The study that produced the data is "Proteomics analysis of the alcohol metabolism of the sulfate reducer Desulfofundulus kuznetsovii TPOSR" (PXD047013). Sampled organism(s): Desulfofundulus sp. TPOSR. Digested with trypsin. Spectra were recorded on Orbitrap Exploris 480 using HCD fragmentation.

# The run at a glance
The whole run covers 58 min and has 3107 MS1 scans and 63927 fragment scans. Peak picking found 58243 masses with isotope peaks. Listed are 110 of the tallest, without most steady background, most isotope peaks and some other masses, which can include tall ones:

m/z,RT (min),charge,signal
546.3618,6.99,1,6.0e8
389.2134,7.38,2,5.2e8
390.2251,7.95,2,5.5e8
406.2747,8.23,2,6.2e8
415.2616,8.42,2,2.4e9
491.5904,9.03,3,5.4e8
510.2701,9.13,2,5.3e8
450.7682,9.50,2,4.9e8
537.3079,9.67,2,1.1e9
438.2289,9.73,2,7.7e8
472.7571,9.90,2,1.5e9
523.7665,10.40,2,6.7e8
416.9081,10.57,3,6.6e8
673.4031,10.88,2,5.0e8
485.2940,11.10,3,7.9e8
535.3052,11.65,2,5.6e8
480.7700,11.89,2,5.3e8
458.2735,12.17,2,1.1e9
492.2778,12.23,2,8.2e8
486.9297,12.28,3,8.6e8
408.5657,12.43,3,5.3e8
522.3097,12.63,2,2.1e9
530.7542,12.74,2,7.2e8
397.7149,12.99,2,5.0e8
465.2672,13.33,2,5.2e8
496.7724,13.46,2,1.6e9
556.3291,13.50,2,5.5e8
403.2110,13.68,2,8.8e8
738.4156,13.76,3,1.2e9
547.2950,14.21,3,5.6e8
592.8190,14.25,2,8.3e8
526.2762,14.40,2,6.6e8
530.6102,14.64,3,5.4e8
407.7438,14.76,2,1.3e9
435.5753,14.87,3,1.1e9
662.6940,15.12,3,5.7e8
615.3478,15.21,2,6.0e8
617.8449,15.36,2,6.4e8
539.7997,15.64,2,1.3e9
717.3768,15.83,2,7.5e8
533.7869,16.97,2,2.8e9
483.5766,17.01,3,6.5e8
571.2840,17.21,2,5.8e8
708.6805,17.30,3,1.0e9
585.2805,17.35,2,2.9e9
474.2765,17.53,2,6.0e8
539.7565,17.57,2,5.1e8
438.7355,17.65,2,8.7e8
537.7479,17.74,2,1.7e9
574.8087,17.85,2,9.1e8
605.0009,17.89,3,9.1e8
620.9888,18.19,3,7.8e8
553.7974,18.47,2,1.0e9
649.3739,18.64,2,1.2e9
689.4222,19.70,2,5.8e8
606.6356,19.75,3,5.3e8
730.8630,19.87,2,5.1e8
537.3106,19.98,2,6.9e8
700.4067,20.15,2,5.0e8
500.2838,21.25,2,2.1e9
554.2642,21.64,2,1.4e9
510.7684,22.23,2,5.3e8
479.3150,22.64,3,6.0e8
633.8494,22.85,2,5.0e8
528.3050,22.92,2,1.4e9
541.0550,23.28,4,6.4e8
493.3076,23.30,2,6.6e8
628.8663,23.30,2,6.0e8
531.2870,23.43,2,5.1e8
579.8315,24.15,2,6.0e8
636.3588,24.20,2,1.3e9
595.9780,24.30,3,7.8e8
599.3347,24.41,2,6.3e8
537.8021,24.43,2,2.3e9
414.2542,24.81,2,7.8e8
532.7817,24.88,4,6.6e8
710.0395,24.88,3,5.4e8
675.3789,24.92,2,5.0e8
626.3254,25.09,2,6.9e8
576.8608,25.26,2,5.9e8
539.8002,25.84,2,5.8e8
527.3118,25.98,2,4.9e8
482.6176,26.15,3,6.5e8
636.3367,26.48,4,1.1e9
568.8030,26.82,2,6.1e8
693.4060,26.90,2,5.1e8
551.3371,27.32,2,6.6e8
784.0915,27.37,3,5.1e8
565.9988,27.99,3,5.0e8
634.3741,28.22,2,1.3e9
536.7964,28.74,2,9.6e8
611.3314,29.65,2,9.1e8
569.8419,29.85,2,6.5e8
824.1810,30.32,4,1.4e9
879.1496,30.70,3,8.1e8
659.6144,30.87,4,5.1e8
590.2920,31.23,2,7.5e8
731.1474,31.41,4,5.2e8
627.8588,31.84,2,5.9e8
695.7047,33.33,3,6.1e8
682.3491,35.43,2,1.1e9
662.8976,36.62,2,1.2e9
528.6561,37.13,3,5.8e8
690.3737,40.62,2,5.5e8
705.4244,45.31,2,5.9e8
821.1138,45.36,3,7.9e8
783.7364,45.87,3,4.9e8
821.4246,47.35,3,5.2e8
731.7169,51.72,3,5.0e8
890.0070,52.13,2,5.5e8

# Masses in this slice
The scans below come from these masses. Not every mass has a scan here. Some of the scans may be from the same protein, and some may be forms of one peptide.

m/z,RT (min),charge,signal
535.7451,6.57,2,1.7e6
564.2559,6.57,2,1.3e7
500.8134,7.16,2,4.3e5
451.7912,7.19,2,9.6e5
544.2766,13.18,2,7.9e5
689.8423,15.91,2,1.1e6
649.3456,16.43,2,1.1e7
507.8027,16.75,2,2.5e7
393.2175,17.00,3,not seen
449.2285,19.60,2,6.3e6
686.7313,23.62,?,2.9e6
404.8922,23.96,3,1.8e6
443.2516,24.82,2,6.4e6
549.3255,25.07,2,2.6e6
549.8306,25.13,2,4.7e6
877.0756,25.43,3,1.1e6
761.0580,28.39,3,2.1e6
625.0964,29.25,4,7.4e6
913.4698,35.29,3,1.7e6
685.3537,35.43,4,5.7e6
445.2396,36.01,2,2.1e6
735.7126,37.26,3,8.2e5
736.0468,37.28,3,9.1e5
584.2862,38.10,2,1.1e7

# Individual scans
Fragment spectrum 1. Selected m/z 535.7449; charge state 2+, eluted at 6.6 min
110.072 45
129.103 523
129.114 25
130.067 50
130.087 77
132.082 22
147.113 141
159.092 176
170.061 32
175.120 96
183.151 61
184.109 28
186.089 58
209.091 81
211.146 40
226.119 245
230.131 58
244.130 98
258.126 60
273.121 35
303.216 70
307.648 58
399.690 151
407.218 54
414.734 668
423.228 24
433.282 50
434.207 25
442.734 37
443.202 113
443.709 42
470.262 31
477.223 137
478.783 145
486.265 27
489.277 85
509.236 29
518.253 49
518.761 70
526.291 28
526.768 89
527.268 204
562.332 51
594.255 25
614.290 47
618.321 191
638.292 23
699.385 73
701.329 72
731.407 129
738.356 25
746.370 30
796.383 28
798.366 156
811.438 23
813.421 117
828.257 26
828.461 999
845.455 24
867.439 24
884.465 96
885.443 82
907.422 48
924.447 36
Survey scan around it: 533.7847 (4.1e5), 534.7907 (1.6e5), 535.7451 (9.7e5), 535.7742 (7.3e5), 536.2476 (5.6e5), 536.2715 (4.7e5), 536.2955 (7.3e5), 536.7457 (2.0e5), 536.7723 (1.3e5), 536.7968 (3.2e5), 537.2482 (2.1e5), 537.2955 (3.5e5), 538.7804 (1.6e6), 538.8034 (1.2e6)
Peak assignments: 175.120 = y1+ +R, 477.223 = y5+, 614.290 = y6+ +H, 307.648 = y6++, 701.329 = y7+ +S, 798.366 = y8+ +P, 399.690 = y8++, 443.202 = y9++ +S, 186.089 = b2+ +AN, 273.121 = b3+ +S, 594.255 = b6+ +PSH, 434.207 = y9-H2O++, 110.072 = immonium H, 129.114 = immonium R
Proposed peptide: ANSPSHGGMGR (confidence 0.90)
Probably mixed in: WANHETGKK, 2+, precursor 535.77. Ions: 147.113 = y1+, 258.126 = b2+, 433.282 = y4+, 699.385 = y6+, 813.421 = y7+, 884.465 = y8+

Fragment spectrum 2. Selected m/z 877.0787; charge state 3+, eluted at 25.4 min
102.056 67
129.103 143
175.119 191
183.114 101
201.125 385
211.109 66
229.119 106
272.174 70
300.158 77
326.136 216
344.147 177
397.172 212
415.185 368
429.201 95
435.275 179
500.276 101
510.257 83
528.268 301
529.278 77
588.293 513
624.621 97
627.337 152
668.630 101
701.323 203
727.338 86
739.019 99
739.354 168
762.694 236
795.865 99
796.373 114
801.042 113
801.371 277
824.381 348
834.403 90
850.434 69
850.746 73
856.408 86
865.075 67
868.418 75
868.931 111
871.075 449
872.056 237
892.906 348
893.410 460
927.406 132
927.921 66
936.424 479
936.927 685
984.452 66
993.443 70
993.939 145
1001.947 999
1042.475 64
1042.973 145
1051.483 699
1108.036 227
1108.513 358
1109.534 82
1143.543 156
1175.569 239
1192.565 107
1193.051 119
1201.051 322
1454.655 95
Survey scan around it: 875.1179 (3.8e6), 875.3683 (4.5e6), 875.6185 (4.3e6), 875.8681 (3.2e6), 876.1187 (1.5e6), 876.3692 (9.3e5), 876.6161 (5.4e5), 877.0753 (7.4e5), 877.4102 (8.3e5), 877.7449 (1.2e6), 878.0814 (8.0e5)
Peak assignments: 175.119 = y1+ +R, 435.275 = y3+ +FL, 1175.569 = y10+, 588.293 = y10++, 727.338 = y12++ +YD, 795.865 = y13++ +H, 824.381 = y14++ +G, 892.906 = y15++ +H, 936.424 = y16++ +S, 1001.947 = y17++ +M, 1051.483 = y18++ +V, 1108.036 = y19++ +L, 1143.543 = y20++ +A, 762.694 = y20+++, 1201.051 = y21++ +D, 801.042 = y21+++, 229.119 = b2+ +EV, 344.147 = b3+ +D, 415.185 = b4+ +A, 528.268 = b5+ +L, 627.337 = b6+ +V, 1454.655 = b13+, 927.921 = y16-NH3++, 993.443 = y17-NH3++, 1042.475 = y18-H2O++, 1042.973 = y18-NH3++, 211.109 = b2-H2O+, 326.136 = b3-H2O+, 397.172 = b4-H2O+, 510.257 = b5-H2O+, 102.056 = a1+, 201.125 = a2+, 500.276 = a5+, 871.075 = precursor-H2O+++, 300.158 = DAL internal, 796.373 = y13++ isotope, 801.371 = y21+++ isotope, 893.410 = y15++ isotope, 936.927 = y16++ isotope, 993.939 = y17-NH3++ isotope
Proposed peptide: EVDALVMSHGHYDHSGGMRDFLR (confidence 0.99)

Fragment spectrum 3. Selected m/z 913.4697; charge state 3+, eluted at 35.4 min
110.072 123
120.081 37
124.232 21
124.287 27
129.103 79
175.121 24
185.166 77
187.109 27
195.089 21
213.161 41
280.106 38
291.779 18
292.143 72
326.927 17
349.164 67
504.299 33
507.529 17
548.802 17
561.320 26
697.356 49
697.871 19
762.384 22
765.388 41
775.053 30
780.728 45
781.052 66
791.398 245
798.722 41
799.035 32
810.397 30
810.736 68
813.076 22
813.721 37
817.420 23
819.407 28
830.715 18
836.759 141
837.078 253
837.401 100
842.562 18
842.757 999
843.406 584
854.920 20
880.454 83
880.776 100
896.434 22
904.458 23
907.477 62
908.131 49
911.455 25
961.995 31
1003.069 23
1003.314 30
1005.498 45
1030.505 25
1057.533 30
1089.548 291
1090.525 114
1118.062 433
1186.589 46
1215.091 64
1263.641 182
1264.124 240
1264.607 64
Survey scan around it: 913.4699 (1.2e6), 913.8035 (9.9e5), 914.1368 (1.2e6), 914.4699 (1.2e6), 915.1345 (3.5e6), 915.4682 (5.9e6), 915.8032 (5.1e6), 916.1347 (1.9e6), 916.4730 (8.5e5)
Peak assignments: 697.356 = y11++, 854.920 = y14++ +GEE, 911.455 = y15++ +I, 961.995 = y16++ +T, 1005.498 = y17++ +S, 1089.548 = y19++ +PA, 1118.062 = y20++ +G, 1186.589 = y21++ +H, 1215.091 = y22++ +G, 810.397 = y22+++, 1263.641 = y23++ +P, 842.757 = y23+++, 880.454 = y24+++ +L, 213.161 = b2+ +VL, 504.299 = b5+ +PGH, 561.320 = b6+ +G, 185.166 = a2+, 907.477 = precursor-H2O+++, 292.143 = PGH internal, 349.164 = PGHG internal, 110.072 = immonium H, 120.081 = immonium F, 810.736 = y22+++ isotope
Proposed peptide: VLPGHGPASTIGEEARYNPFLNGRW (confidence 0.90)

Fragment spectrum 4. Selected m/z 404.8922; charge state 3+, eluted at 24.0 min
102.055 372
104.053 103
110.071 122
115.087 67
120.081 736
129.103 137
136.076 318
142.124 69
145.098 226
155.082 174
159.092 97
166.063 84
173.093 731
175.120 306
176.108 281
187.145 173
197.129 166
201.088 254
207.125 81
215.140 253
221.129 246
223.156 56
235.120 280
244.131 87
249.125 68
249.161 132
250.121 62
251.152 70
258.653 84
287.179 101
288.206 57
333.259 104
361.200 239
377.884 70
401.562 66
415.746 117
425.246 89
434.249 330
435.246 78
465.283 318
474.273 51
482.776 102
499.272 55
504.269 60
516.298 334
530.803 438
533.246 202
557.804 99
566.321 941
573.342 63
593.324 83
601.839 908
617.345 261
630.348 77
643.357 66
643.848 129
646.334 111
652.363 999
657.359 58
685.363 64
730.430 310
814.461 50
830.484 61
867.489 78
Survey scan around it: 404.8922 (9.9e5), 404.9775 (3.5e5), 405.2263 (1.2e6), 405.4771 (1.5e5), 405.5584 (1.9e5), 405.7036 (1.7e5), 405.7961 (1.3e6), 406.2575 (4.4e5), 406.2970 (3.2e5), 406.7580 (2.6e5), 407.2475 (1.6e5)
Peak assignments: 175.120 = y1+ +R, 288.206 = y2+ +I, 516.298 = y4+ +PM, 258.653 = y4++, 617.345 = y5+ +T, 730.430 = y6+ +L, 867.489 = y7+ +H, 434.249 = y7++, 482.776 = y8++ +P, 249.125 = b2+ +FT, 499.272 = y4-NH3+, 425.246 = y7-H2O++, 221.129 = a2+, 104.053 = immonium M, 110.071 = immonium H, 120.081 = immonium F
Proposed peptide: FTPHLTPMIR (confidence 0.99)

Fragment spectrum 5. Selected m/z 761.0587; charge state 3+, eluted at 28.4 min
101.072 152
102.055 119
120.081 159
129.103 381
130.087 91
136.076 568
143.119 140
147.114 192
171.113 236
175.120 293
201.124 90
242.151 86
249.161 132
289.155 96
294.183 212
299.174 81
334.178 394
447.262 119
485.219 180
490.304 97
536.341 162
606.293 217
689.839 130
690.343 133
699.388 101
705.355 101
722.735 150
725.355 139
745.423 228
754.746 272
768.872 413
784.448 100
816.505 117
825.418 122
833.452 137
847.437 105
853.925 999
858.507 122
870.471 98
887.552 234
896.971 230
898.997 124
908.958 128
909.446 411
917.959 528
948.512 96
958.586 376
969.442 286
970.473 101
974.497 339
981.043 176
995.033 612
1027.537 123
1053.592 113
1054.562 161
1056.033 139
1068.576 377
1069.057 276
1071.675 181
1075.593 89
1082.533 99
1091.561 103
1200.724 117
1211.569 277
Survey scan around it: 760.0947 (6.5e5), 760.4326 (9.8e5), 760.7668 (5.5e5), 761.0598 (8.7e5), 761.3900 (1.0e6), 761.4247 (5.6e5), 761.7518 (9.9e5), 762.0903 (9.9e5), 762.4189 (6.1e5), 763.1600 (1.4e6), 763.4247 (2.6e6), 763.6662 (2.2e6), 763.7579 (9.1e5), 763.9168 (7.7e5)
Peak assignments: 175.120 = y1+ +R, 705.355 = y6+, 833.452 = y7+ +K, 689.839 = y12++, 725.355 = y13++ +A, 768.872 = y14++ +S, 825.418 = y15++ +L, 853.925 = y16++ +G, 917.959 = y17++ +Q, 974.497 = y18++ +L, 1056.033 = y19++ +Y, 171.113 = b2+ +VA, 334.178 = b3+ +Y, 447.262 = b4+ +L, 745.423 = b7+ +QGL, 1091.561 = b11+, 908.958 = y17-H2O++, 909.446 = y17-NH3++, 1082.533 = y20-H2O++, 143.119 = a2+, 201.124 = LS internal, 242.151 = LQ internal, 299.174 = LQG internal, 101.072 = immonium Q, 102.055 = immonium E, 136.076 = immonium Y, 690.343 = y12++ isotope
Proposed peptide: VAYLQGLSAGMDLEKESKEGR (confidence 0.99)
Probably mixed in: GRNPQTGEEIEIAAARVPVFK, 3+, precursor 761.42. Ions: 147.114 = y1+, 294.183 = y2+, 490.304 = y4+, 887.552 = y8+, 958.586 = y9+, 969.442 = b9+, 1071.675 = y10+, 1211.569 = b11+

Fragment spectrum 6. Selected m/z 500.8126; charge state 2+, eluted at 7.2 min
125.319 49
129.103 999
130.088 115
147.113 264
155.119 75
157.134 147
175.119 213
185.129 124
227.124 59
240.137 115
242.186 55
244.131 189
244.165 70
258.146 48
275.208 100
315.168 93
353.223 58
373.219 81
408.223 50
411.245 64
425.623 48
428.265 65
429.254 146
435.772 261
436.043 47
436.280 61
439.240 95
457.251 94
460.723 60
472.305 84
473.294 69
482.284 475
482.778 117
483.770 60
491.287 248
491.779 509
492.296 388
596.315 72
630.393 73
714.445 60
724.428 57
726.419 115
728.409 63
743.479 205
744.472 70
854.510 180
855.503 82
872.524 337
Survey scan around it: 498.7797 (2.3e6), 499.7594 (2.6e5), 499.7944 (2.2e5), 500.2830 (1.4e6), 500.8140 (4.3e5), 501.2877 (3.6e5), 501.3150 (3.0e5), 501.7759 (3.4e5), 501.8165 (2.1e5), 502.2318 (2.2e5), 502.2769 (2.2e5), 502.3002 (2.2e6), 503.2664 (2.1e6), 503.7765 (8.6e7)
Peak assignments: 147.113 = y1+ +K, 275.208 = y2+ +K, 630.393 = y5+ +NQL, 743.479 = y6+ +L, 872.524 = y7+ +E, 258.146 = b2+ +KE, 726.419 = b6+, 854.510 = b7+ +K, 129.103 = y1-H2O+, 130.088 = y1-NH3+, 855.503 = y7-NH3+, 240.137 = b2-H2O+, 353.223 = b3-H2O+, 492.296 = precursor-NH3++
Proposed peptide: KELNQLKK (confidence 0.85)

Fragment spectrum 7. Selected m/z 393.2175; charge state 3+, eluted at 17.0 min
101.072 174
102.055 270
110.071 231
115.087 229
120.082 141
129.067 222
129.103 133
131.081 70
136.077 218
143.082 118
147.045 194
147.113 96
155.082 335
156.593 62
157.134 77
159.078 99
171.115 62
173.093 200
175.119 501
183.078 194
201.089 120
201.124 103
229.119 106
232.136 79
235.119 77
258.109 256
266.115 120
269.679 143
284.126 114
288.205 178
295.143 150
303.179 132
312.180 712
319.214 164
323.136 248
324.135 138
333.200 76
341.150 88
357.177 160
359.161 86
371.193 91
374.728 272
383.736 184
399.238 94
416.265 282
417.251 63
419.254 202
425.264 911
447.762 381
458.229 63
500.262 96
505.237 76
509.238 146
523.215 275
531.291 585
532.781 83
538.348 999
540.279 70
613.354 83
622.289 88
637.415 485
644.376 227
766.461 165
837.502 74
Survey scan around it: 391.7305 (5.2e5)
Peak assignments: 175.119 = y1+ +R, 312.180 = y2+ +H, 156.593 = y2++, 425.264 = y3+ +I, 538.348 = y4+ +L, 269.679 = y4++, 637.415 = y5+ +V, 319.214 = y5++, 766.461 = y6+ +E, 383.736 = y6++, 837.502 = y7+ +A, 419.254 = y7++, 447.762 = y8++ +G, 183.078 = b2+ +[-18.0106]-EA, 284.126 = b3+ +T, 341.150 = b4+ +G, 374.728 = y6-H2O++, 266.115 = b3-H2O+, 323.136 = b4-H2O+, 523.215 = b6-H2O+, 622.289 = b7-H2O+, 155.082 = a2+, 101.072 = GA-CO internal, 129.067 = GA internal, 131.081 = TG-CO internal, 159.078 = TG internal, 173.093 = AT internal, 201.089 = AE internal, 201.124 = EV-CO internal, 229.119 = EV internal, 258.109 = GAE internal, 357.177 = GAEV internal, 359.161 = TGAE internal, 102.055 = immonium E, 110.071 = immonium H
Proposed peptide: [-18.0106]-EATGAEVLIHR (confidence 0.70)

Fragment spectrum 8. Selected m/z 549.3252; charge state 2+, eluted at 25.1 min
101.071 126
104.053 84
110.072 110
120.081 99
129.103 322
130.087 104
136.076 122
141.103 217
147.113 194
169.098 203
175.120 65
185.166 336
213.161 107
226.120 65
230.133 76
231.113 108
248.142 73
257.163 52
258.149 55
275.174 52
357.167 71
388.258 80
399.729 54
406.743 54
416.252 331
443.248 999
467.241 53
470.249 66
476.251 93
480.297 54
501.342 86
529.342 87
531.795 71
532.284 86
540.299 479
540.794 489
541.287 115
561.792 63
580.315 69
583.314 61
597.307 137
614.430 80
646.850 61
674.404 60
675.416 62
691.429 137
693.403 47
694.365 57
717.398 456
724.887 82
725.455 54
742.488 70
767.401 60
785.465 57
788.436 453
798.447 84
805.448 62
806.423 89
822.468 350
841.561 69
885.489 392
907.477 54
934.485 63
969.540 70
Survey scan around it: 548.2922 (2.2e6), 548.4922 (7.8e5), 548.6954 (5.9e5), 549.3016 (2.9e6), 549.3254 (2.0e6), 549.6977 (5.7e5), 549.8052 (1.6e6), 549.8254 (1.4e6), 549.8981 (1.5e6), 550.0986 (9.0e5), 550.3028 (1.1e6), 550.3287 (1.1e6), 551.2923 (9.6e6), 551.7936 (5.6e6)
Peak assignments: 147.113 = y1+ +K, 416.252 = y4+ +PAT, 717.398 = y7+ +GML, 788.436 = y8+ +A, 885.489 = y9+ +P, 443.248 = y9++, 213.161 = b2+ +VL, 129.103 = y1-H2O+, 130.087 = y1-NH3+, 185.166 = a2+, 226.120 = PAG internal, 104.053 = immonium M
Proposed peptide: VLPAGMLPATK (confidence 0.99)
Probably mixed in: QFMFRLQK, 2+, precursor 549.30. Ions: 275.174 = y2+, 388.258 = y3+, 691.429 = y5+, 822.468 = y6+, 969.540 = y7+

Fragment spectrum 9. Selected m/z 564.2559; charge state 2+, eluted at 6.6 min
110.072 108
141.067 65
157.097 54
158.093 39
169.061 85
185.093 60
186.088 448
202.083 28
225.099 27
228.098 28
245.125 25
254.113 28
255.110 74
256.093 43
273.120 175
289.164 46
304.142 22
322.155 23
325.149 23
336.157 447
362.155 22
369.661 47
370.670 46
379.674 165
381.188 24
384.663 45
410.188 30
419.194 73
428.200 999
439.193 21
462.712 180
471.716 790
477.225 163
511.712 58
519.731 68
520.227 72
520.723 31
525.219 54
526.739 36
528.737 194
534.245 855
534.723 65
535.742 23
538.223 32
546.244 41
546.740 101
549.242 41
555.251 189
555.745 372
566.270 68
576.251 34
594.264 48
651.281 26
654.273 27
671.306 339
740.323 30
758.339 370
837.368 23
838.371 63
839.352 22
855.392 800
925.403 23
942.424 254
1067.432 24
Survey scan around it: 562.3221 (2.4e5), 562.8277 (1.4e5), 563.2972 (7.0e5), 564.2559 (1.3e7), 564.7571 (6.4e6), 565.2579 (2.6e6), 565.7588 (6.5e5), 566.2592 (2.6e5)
Against scan 1, the neutral mass is about 57.02 Da heavier. Shared peaks include scan 1's b2+, b3+ and b6+. Shifted by that mass, divided by the ion's charge: scan 1's y5+ to 534.245 (y6+ here), y6+ to 671.306 (y7+ here), y6++ to 336.157 (y7++ here), y7+ to 758.339 (y8+ here), y8+ to 855.392 (y9+ here).
Peak assignments: 289.164 = y3+ +GRG, 477.225 = y5+ +GM, 534.245 = y6+ +G, 671.306 = y7+ +H, 336.157 = y7++, 758.339 = y8+ +S, 379.674 = y8++, 855.392 = y9+ +P, 428.200 = y9++, 942.424 = y10+ +S, 471.716 = y10++, 528.737 = y11++ +N, 186.088 = b2+ +AN, 273.120 = b3+ +S, 594.264 = b6+ +PSH, 651.281 = b7+ +G, 839.352 = b9+ +GM, 526.739 = b11++ +GR, 740.323 = y8-H2O+, 370.670 = y8-H2O++, 838.371 = y9-NH3+, 419.194 = y9-H2O++, 925.403 = y10-NH3+, 462.712 = y10-H2O++, 519.731 = y11-H2O++, 520.227 = y11-NH3++, 169.061 = b2-NH3+, 255.110 = b3-H2O+, 256.093 = b3-NH3+, 439.193 = b5-H2O+, 576.251 = b6-H2O+, 158.093 = a2+, 245.125 = a3+, 566.270 = a6+, 555.251 = precursor-H2O++, 555.745 = precursor-NH3++, 157.097 = SP-CO internal, 185.093 = SP internal, 202.083 = NS internal, 225.099 = SH internal, 304.142 = PSH-H2O internal, 322.155 = PSH internal, 110.072 = immonium H
Proposed peptide: ANSPSHGGMGRG (confidence 0.99)

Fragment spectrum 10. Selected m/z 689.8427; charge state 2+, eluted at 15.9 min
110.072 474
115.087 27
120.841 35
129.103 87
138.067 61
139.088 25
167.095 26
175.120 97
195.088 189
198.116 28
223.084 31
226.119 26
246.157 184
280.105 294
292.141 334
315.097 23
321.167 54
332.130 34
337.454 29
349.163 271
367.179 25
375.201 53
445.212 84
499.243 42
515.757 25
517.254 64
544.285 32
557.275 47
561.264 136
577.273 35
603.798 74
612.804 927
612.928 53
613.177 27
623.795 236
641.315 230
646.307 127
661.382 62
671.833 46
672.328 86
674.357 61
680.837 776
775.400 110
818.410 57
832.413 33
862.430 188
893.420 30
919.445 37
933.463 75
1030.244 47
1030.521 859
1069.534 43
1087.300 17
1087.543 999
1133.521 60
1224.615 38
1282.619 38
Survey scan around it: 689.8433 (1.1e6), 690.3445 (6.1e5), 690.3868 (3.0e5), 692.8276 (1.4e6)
Peak assignments: 175.120 = y1+ +R, 246.157 = y2+ +A, 375.201 = y3+ +E, 561.264 = y5+ +GE, 775.400 = y7+ +TI, 862.430 = y8+ +S, 933.463 = y9+ +A, 1030.521 = y10+ +P, 1087.543 = y11+ +G, 612.804 = y12++ +H, 641.315 = y13++ +G, 292.141 = b3+ +PGH, 349.163 = b4+ +G, 517.254 = b6+ +PA, 1133.521 = b12+, 1069.534 = y11-H2O+, 603.798 = y12-H2O++, 499.243 = b6-H2O+, 321.167 = a4+, 680.837 = precursor-H2O++, 167.095 = GH-CO internal, 195.088 = GH internal, 226.119 = GPA internal, 110.072 = immonium H
Proposed peptide: PGHGPASTIGEEAR (confidence 0.99)

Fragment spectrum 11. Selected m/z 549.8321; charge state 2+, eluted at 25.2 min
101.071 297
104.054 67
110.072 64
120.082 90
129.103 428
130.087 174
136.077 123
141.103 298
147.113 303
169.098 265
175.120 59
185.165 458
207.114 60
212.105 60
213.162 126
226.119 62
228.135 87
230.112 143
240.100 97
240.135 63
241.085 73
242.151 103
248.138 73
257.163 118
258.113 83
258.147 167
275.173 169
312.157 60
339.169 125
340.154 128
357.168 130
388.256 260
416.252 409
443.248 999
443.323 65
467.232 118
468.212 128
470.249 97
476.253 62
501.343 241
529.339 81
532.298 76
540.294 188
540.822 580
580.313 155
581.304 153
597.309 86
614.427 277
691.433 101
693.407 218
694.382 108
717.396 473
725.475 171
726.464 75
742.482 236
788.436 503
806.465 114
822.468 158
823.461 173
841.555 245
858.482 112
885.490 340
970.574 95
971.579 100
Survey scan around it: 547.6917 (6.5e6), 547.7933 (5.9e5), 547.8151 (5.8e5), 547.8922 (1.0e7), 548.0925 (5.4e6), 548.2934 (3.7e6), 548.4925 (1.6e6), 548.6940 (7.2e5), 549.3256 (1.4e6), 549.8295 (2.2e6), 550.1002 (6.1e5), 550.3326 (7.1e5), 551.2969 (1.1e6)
Peak assignments: 147.113 = y1+ +K, 275.173 = y2+ +Q, 388.256 = y3+ +L, 501.343 = y4+ +I, 614.427 = y5+ +L, 742.482 = y6+ +Q, 841.555 = y7+ +V, 258.113 = b2+ +QE, 129.103 = y1-H2O+, 130.087 = y1-NH3+, 257.163 = y2-H2O+, 258.147 = y2-NH3+, 240.100 = b2-H2O+, 241.085 = b2-NH3+, 339.169 = b3-H2O+, 340.154 = b3-NH3+, 467.232 = b4-H2O+, 468.212 = b4-NH3+, 580.313 = b5-H2O+, 694.382 = b6-NH3+, 101.071 = a1+, 230.112 = a2+, 540.822 = precursor-H2O++
Proposed peptide: QEVQLILQK (confidence 0.99)

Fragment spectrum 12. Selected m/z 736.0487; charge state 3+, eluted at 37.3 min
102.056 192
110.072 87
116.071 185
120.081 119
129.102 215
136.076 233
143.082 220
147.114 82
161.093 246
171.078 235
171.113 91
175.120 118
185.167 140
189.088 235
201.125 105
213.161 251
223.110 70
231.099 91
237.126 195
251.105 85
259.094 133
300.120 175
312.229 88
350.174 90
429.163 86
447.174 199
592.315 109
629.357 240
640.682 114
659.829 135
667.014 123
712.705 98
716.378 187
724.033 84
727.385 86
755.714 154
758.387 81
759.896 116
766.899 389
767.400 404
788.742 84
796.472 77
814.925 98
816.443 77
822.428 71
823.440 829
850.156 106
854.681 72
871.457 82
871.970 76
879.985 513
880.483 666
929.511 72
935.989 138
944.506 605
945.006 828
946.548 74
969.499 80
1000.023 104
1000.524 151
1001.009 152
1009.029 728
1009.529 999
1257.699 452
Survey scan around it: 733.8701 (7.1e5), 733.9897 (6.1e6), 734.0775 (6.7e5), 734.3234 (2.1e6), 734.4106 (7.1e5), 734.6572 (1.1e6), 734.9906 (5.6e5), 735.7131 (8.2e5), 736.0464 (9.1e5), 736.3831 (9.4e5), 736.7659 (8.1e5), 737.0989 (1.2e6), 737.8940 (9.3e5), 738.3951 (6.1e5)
Peak assignments: 147.114 = y1+ +K, 659.829 = y9++, 716.378 = y10++ +L, 766.899 = y11++ +T, 823.440 = y12++ +L, 879.985 = y13++ +I, 944.506 = y14++ +E, 1009.029 = y15++ +E, 189.088 = b2+ +ST, 447.174 = b4+ +EE, 129.102 = y1-H2O+, 758.387 = y11-NH3++, 814.925 = y12-NH3++, 935.989 = y14-NH3++, 1000.023 = y15-H2O++, 171.078 = b2-H2O+, 300.120 = b3-H2O+, 429.163 = b4-H2O+, 161.093 = a2+, 231.099 = TE internal, 259.094 = EE internal, 102.056 = immonium E, 120.081 = immonium F, 136.076 = immonium Y, 767.400 = y11++ isotope, 880.483 = y13++ isotope, 945.006 = y14++ isotope, 1000.524 = y15-H2O++ isotope, 1009.529 = y15++ isotope
Proposed peptide: STEEILTLYREFYRQEK selected as M+1 (confidence 0.99)

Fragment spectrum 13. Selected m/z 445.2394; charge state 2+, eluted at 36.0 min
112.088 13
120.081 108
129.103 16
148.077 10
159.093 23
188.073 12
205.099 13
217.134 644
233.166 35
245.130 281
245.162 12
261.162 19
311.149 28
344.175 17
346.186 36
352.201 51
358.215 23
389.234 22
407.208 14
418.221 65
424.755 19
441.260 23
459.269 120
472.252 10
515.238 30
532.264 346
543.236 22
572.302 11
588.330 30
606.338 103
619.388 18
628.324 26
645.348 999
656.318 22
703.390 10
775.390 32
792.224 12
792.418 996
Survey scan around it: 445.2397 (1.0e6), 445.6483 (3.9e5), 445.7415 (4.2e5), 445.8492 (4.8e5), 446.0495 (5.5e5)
Peak assignments: 205.099 = y1+ +W, 418.221 = y3+ +GR, 532.264 = y4+ +N, 645.348 = y5+ +L, 792.418 = y6+ +F, 245.130 = b2+ +PF, 358.215 = b3+ +L, 472.252 = b4+ +N, 344.175 = y2-NH3+, 515.238 = y4-NH3+, 628.324 = y5-NH3+, 775.390 = y6-NH3+, 217.134 = a2+, 233.166 = FL-CO internal, 261.162 = FL internal, 441.260 = LNGR internal, 112.088 = immonium R-NH3, 120.081 = immonium F, 159.093 = immonium W
Proposed peptide: PFLNGRW (confidence 0.99)

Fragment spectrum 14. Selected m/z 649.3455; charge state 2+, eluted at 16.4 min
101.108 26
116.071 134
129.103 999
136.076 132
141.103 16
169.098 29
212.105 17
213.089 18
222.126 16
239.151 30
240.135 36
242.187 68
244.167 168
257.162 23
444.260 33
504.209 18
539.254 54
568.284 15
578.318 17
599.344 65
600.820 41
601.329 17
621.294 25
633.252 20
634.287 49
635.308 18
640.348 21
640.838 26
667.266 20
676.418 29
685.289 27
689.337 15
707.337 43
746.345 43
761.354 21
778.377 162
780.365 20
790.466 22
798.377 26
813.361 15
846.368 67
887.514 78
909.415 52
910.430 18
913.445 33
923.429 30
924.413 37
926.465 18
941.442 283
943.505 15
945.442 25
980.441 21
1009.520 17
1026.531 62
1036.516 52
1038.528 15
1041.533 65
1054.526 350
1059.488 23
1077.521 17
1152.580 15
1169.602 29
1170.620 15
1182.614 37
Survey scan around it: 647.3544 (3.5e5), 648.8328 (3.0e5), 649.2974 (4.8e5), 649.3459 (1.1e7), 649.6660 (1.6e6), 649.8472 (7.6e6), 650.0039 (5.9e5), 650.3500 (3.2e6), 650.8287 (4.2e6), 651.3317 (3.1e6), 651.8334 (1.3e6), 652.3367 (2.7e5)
Peak assignments: 116.071 = y1+ +P, 244.167 = y2+ +K, 1041.533 = y9+, 257.162 = b2+ +KQ, 707.337 = b6+, 778.377 = b7+ +A, 941.442 = b8+ +Y, 1054.526 = b9+ +I, 1182.614 = b10+ +K, 239.151 = b2-H2O+, 240.135 = b2-NH3+, 761.354 = b7-NH3+, 923.429 = b8-H2O+, 924.413 = b8-NH3+, 1036.516 = b9-H2O+, 101.108 = a1+, 913.445 = a8+, 1026.531 = a9+, 640.838 = precursor-NH3++, 242.187 = IK internal, 136.076 = immonium Y
Proposed peptide: KQTEGYAYIKP (confidence 0.99)

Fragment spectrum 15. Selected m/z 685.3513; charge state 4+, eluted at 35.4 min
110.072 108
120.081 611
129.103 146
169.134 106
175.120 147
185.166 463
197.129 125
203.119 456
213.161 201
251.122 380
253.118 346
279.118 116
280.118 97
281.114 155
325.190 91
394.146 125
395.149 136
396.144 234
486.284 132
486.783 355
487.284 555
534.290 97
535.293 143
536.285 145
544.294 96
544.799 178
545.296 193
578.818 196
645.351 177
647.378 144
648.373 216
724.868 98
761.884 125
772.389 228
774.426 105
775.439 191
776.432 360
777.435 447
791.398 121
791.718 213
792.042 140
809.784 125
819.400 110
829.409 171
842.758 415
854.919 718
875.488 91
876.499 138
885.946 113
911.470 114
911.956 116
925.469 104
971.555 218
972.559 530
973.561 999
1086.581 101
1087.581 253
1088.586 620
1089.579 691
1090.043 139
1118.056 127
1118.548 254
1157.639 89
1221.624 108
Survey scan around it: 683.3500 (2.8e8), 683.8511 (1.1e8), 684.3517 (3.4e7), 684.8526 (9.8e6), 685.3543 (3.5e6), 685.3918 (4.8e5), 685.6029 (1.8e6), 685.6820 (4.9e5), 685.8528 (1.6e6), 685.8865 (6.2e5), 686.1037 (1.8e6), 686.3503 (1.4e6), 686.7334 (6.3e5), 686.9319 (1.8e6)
The same neutral mass as scan 3, at another charge and at about the same time. Recurring here: scan 3's b2+, y14++, y15++, y20++ and y23+++.
Peak assignments: 645.351 = y5+, 761.884 = y12++, 854.919 = y14++ +GE, 911.470 = y15++ +I, 1118.056 = y20++, 791.398 = y21+++ +H, 842.758 = y23+++ +PG, 213.161 = b2+ +VL, 1087.581 = b12+, 544.294 = b12++, 925.469 = b18++, 486.284 = b5-H2O+, 535.293 = b12-H2O++, 185.166 = a2+, 110.072 = immonium H, 120.081 = immonium F, 1118.548 = y20++ isotope
Proposed peptide: VLPGHGPASTIGEEARYNPFLNGRW (confidence 0.90)

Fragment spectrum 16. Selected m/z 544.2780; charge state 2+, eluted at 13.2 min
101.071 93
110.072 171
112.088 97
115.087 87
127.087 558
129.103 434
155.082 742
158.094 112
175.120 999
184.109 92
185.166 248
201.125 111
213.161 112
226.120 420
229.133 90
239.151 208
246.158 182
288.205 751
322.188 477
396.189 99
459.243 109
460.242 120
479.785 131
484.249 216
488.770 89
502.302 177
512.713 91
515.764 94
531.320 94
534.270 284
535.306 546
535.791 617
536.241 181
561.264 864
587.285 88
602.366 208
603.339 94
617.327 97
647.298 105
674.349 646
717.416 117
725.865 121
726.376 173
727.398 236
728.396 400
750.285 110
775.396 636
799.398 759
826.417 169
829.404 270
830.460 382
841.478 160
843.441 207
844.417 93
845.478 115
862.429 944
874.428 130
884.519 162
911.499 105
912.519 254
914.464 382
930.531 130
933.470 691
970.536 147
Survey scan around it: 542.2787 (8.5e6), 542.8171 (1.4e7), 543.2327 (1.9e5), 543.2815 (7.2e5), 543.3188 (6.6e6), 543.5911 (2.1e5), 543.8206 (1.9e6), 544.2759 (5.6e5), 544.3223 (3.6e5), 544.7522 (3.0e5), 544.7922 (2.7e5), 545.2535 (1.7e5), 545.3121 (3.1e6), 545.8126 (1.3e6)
Relative to scan 10, this peptide measures about 291.13 Da lighter. The peaks in common include scan 10's y1+, y2+, y5+, y7+, y8+ and y9+. Shifted by that mass: scan 10's b6+ to 226.120 (b3+ here).
Peak assignments: 175.120 = y1+ +R, 246.158 = y2+ +A, 561.264 = y5+ +GEE, 674.349 = y6+ +I, 775.396 = y7+ +T, 862.429 = y8+ +S, 933.470 = y9+ +A, 515.764 = y10++ +P, 155.082 = b2+ +GP, 226.120 = b3+ +A, 158.094 = y1-NH3+, 229.133 = y2-NH3+, 844.417 = y8-H2O+, 396.189 = b5-H2O+, 127.087 = a2+, 112.088 = immonium R-NH3
Proposed peptide: GPASTIGEEAR (confidence 0.99)

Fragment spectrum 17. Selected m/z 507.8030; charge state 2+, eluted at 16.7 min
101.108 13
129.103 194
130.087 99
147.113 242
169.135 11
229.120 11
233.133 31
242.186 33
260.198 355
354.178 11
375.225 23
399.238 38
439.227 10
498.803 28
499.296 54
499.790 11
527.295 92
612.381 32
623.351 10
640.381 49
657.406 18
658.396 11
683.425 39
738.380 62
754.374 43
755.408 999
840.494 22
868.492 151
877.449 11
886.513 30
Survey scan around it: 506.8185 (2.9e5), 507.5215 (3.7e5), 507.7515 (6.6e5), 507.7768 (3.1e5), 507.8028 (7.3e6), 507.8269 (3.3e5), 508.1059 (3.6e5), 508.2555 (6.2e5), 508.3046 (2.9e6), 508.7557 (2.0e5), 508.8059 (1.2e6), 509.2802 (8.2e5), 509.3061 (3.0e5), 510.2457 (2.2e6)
Peak assignments: 147.113 = y1+ +K, 260.198 = y2+ +L, 375.225 = y3+ +D, 399.238 = b3+ +RLE, 527.295 = b4+ +Q, 640.381 = b5+ +L, 755.408 = b6+ +D, 868.492 = b7+ +L, 129.103 = y1-H2O+, 130.087 = y1-NH3+, 242.186 = y2-H2O+, 623.351 = b5-NH3+, 738.380 = b6-NH3+, 612.381 = a5+, 840.494 = a7+, 229.120 = LD internal, 101.108 = immonium K
Proposed peptide: RLEQLDLK (confidence 0.99)

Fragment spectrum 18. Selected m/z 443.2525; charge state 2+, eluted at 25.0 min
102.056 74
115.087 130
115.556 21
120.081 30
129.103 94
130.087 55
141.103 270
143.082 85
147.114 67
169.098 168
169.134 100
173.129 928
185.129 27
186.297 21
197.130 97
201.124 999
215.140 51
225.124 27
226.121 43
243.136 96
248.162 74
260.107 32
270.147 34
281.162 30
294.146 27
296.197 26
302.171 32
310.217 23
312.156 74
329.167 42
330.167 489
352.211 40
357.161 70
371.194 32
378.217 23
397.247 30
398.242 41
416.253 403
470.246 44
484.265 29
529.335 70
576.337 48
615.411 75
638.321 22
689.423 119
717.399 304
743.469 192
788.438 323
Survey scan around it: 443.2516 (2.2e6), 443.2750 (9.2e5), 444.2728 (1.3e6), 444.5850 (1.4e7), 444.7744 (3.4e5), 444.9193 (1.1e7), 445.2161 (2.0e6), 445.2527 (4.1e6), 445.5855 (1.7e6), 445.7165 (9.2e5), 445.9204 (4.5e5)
Relative to scan 8, this peptide measures about 212.15 Da lighter. The peaks in common include that scan's y1+, y4+, y7+ and y8+.
Peak assignments: 147.114 = y1+ +K, 248.162 = y2+ +T, 416.253 = y4+ +PA, 529.335 = y5+ +L, 717.399 = y7+ +GM, 788.438 = y8+ +A, 169.098 = b2+ +PA, 226.121 = b3+ +G, 357.161 = b4+ +M, 470.246 = b5+ +L, 129.103 = y1-H2O+, 130.087 = y1-NH3+, 302.171 = y3-NH3+, 398.242 = y4-H2O+, 141.103 = a2+, 329.167 = a4+, 260.107 = AGM internal, 270.147 = PAT internal
Proposed peptide: PAGMLPATK (confidence 0.90)

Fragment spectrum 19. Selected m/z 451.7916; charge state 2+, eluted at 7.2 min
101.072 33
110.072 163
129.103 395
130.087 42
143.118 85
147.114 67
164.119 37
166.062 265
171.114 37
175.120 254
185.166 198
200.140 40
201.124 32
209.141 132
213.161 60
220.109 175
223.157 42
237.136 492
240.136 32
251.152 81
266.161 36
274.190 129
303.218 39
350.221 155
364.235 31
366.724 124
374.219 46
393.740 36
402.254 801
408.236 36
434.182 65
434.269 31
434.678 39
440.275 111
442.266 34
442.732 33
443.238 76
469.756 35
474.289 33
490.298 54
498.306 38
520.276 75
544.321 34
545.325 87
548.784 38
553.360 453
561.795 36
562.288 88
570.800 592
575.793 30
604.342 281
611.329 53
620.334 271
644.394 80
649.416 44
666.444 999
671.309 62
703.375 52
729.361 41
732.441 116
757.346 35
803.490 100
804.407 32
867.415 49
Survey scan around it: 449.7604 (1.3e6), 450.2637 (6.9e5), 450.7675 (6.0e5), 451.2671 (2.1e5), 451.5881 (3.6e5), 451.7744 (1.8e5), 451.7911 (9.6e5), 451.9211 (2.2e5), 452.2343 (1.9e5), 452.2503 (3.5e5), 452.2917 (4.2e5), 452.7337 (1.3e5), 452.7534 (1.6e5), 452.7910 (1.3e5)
Peak assignments: 175.120 = y1+ +R, 303.218 = y2+ +K, 440.275 = y3+ +H, 553.360 = y4+ +L, 666.444 = y5+ +L, 402.254 = y6++ +H, 237.136 = b2+ +VH, 350.221 = b3+ +L, 649.416 = y5-NH3+, 393.740 = y6-NH3++, 209.141 = a2+, 223.157 = HL-CO internal, 251.152 = HL internal, 266.161 = HK internal, 364.235 = HLL internal, 110.072 = immonium H
Proposed peptide: VHLLHKR (confidence 0.99)

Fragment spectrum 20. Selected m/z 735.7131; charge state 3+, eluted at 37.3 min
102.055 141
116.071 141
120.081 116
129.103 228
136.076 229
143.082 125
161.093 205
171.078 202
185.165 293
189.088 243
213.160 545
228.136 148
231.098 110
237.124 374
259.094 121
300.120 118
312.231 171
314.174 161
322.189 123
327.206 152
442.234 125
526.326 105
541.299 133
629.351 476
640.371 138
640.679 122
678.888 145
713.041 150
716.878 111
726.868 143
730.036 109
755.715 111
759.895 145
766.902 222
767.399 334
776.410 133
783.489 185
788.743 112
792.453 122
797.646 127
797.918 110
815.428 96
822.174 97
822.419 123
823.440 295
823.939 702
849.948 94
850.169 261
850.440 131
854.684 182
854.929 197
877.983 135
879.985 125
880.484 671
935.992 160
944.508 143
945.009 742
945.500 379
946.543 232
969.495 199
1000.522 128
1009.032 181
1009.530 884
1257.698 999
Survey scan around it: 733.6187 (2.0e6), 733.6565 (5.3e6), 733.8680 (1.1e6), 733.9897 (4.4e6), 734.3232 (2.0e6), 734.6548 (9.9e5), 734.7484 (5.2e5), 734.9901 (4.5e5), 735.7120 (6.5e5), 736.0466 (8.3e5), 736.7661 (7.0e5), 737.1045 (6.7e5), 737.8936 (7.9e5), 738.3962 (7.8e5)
Peak assignments: 766.902 = y11++, 823.440 = y12++ +L, 879.985 = y13++ +I, 944.508 = y14++ +E, 1009.032 = y15++ +E, 189.088 = b2+ +ST, 129.103 = y1-H2O+, 935.992 = y14-NH3++, 1000.522 = y15-NH3++, 171.078 = b2-H2O+, 300.120 = b3-H2O+, 161.093 = a2+, 730.036 = precursor-NH3+++, 102.055 = immonium E, 120.081 = immonium F, 136.076 = immonium Y, 767.399 = y11++ isotope
Proposed peptide: STEEILTLYREFYRQEK (confidence 0.90)

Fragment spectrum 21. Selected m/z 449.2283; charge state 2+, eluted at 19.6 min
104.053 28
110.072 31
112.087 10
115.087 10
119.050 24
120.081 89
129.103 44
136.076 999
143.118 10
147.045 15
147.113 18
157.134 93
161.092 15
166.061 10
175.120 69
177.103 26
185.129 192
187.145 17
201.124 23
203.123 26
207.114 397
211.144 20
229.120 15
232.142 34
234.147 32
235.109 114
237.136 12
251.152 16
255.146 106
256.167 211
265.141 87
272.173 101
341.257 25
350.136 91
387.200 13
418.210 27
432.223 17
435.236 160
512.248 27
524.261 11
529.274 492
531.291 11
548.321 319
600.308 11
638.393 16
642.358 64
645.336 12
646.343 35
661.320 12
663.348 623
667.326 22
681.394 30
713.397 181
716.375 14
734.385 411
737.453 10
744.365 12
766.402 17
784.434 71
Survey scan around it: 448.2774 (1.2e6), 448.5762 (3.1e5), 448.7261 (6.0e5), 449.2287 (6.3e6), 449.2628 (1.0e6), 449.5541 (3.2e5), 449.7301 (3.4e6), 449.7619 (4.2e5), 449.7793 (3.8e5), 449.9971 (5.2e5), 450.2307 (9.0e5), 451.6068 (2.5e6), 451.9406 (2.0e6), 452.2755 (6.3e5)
Peak assignments: 175.120 = y1+ +R, 272.173 = y2+ +P, 435.236 = y3+ +Y, 548.321 = y4+ +L, 663.348 = y5+ +D, 734.385 = y6+ +A, 235.109 = b2+ +YA, 350.136 = b3+ +D, 255.146 = y2-NH3+, 418.210 = y3-NH3+, 531.291 = y4-NH3+, 645.336 = y5-H2O+, 716.375 = y6-H2O+, 207.114 = a2+, 201.124 = DL-CO internal, 229.120 = DL internal, 112.087 = immonium R-NH3, 136.076 = immonium Y
Proposed peptide: YADLYPR (confidence 0.99)

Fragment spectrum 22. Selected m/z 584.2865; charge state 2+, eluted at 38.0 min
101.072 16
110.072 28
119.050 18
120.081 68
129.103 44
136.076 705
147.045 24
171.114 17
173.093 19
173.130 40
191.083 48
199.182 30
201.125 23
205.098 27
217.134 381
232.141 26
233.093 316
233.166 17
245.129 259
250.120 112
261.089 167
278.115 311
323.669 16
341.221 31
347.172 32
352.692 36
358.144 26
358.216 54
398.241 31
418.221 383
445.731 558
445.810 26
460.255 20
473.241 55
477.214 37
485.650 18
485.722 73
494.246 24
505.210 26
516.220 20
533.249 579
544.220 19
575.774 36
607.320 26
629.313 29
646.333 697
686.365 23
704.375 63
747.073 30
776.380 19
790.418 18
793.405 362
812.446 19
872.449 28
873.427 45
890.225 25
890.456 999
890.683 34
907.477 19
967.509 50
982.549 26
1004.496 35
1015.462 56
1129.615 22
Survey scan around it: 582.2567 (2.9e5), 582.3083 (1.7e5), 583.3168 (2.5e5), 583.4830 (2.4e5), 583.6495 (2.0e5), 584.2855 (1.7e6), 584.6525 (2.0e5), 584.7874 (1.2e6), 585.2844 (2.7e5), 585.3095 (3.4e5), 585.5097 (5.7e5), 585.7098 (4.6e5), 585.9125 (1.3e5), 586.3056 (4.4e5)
Peak assignments: 205.098 = y1+ +W, 418.221 = y3+ +GR, 533.249 = y4+ +N[+0.9840], 646.333 = y5+ +L, 323.669 = y5++, 793.405 = y6+ +F, 890.456 = y7+ +P, 445.731 = y7++, 1004.496 = y8+ +N, 278.115 = b2+ +YN, 516.220 = y4-NH3+, 776.380 = y6-NH3+, 873.427 = y7-NH3+, 261.089 = b2-NH3+, 358.144 = b3-NH3+, 505.210 = b4-NH3+, 250.120 = a2+, 347.172 = a3+, 575.774 = precursor-NH3++, 217.134 = PF-CO internal, 245.129 = PF internal, 358.216 = PFL internal, 473.241 = PFLN[+0.9840] internal, 686.365 = PFLN[+0.9840]GR internal, 120.081 = immonium F, 136.076 = immonium Y
Proposed peptide: YNPFLN[+0.9840]GRW (confidence 0.99)

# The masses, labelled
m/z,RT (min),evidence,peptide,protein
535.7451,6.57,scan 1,ANSPSHGGMGR,"Predicted Fe-Mo cluster-binding protein, NifX family (A0A1M6I8A3)"
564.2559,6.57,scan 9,ANSPSHGGMGRG,"Predicted Fe-Mo cluster-binding protein, NifX family (A0A1M6I8A3)"
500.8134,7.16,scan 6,KELNQLKK,Helicase conserved C-terminal domain-containing protein (A0A1M6B0Z4)
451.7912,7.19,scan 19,VHLLHKR,Helicase conserved C-terminal domain-containing protein (A0A1M6B0Z4)
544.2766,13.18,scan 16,GPASTIGEEAR,"Glyoxylase, beta-lactamase superfamily II (A0A1M6IEQ9)"
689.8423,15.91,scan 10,PGHGPASTIGEEAR,"Glyoxylase, beta-lactamase superfamily II (A0A1M6IEQ9)"
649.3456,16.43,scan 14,KQTEGYAYIKP,Uncharacterized protein (A0A1M6JXW8)
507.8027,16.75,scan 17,RLEQLDLK,"Glyoxylase, beta-lactamase superfamily II (A0A1M6IEQ9)"
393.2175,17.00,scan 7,[-18.0106]-EATGAEVLIHR (uncertain),"Glyoxylase, beta-lactamase superfamily II (A0A1M6IEQ9), if the peptide is right"
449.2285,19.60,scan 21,YADLYPR,Polymerase beta nucleotidyltransferase domain-containing protein (A0A6N7IMW2)
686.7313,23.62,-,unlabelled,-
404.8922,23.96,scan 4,FTPHLTPMIR,argC
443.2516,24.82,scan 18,PAGMLPATK,argC
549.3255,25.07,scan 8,VLPAGMLPATK,argC
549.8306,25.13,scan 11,QEVQLILQK,Helicase conserved C-terminal domain-containing protein (A0A1M6B0Z4)
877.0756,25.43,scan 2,EVDALVMSHGHYDHSGGMRDFLR,"7,8-dihydropterin-6-yl-methyl-4-(Beta-D-ribofuranosyl)aminobenzene 5'-phosphate synthase (A0A1M6JQZ3)"
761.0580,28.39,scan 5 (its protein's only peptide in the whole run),VAYLQGLSAGMDLEKESKEGR,AraC family transcriptional regulator (A0A1M6GIE9) (rests on one peptide)
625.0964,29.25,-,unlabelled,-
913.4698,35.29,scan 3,VLPGHGPASTIGEEARYNPFLNGRW,"Glyoxylase, beta-lactamase superfamily II (A0A1M6IEQ9)"
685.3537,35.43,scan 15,VLPGHGPASTIGEEARYNPFLNGRW,"Glyoxylase, beta-lactamase superfamily II (A0A1M6IEQ9)"
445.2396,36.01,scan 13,PFLNGRW,"Glyoxylase, beta-lactamase superfamily II (A0A1M6IEQ9)"
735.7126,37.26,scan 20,STEEILTLYREFYRQEK,argC
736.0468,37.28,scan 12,STEEILTLYREFYRQEK selected as M+1,argC
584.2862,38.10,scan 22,YNPFLN[+0.9840]GRW,"Glyoxylase, beta-lactamase superfamily II (A0A1M6IEQ9)"

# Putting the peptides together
- Scans 1 and 9: 2 peptides of Predicted Fe-Mo cluster-binding protein, NifX family (SAMN02745219_02244, A0A1M6I8A3, Desulfofundulus thermosubterraneus). These scans cover residues 112-123 of its 123 residues.
- Scans 3, 10, 13, 15, 16, 17 and 22: 6 peptides of Glyoxylase, beta-lactamase superfamily II (SAMN02745219_02307, A0A1M6IEQ9, Desulfofundulus thermosubterraneus). These scans cover residues 41-48 and 185-209 of its 209 residues. Scan 7 may belong here too.
- Scans 4, 8, 12, 18 and 20: 4 peptides of N-acetyl-gamma-glutamyl-phosphate reductase (argC, A0A1M6J209, Desulfofundulus thermosubterraneus). These scans cover residues 237-246, 261-277 and 281-291 of its 352 residues.
- Scans 6, 11 and 19: 3 peptides of Helicase conserved C-terminal domain-containing protein (SAMN02745219_00270, A0A1M6B0Z4, Desulfofundulus thermosubterraneus). These scans cover residues 270-277, 291-299 and 323-329 of its 518 residues.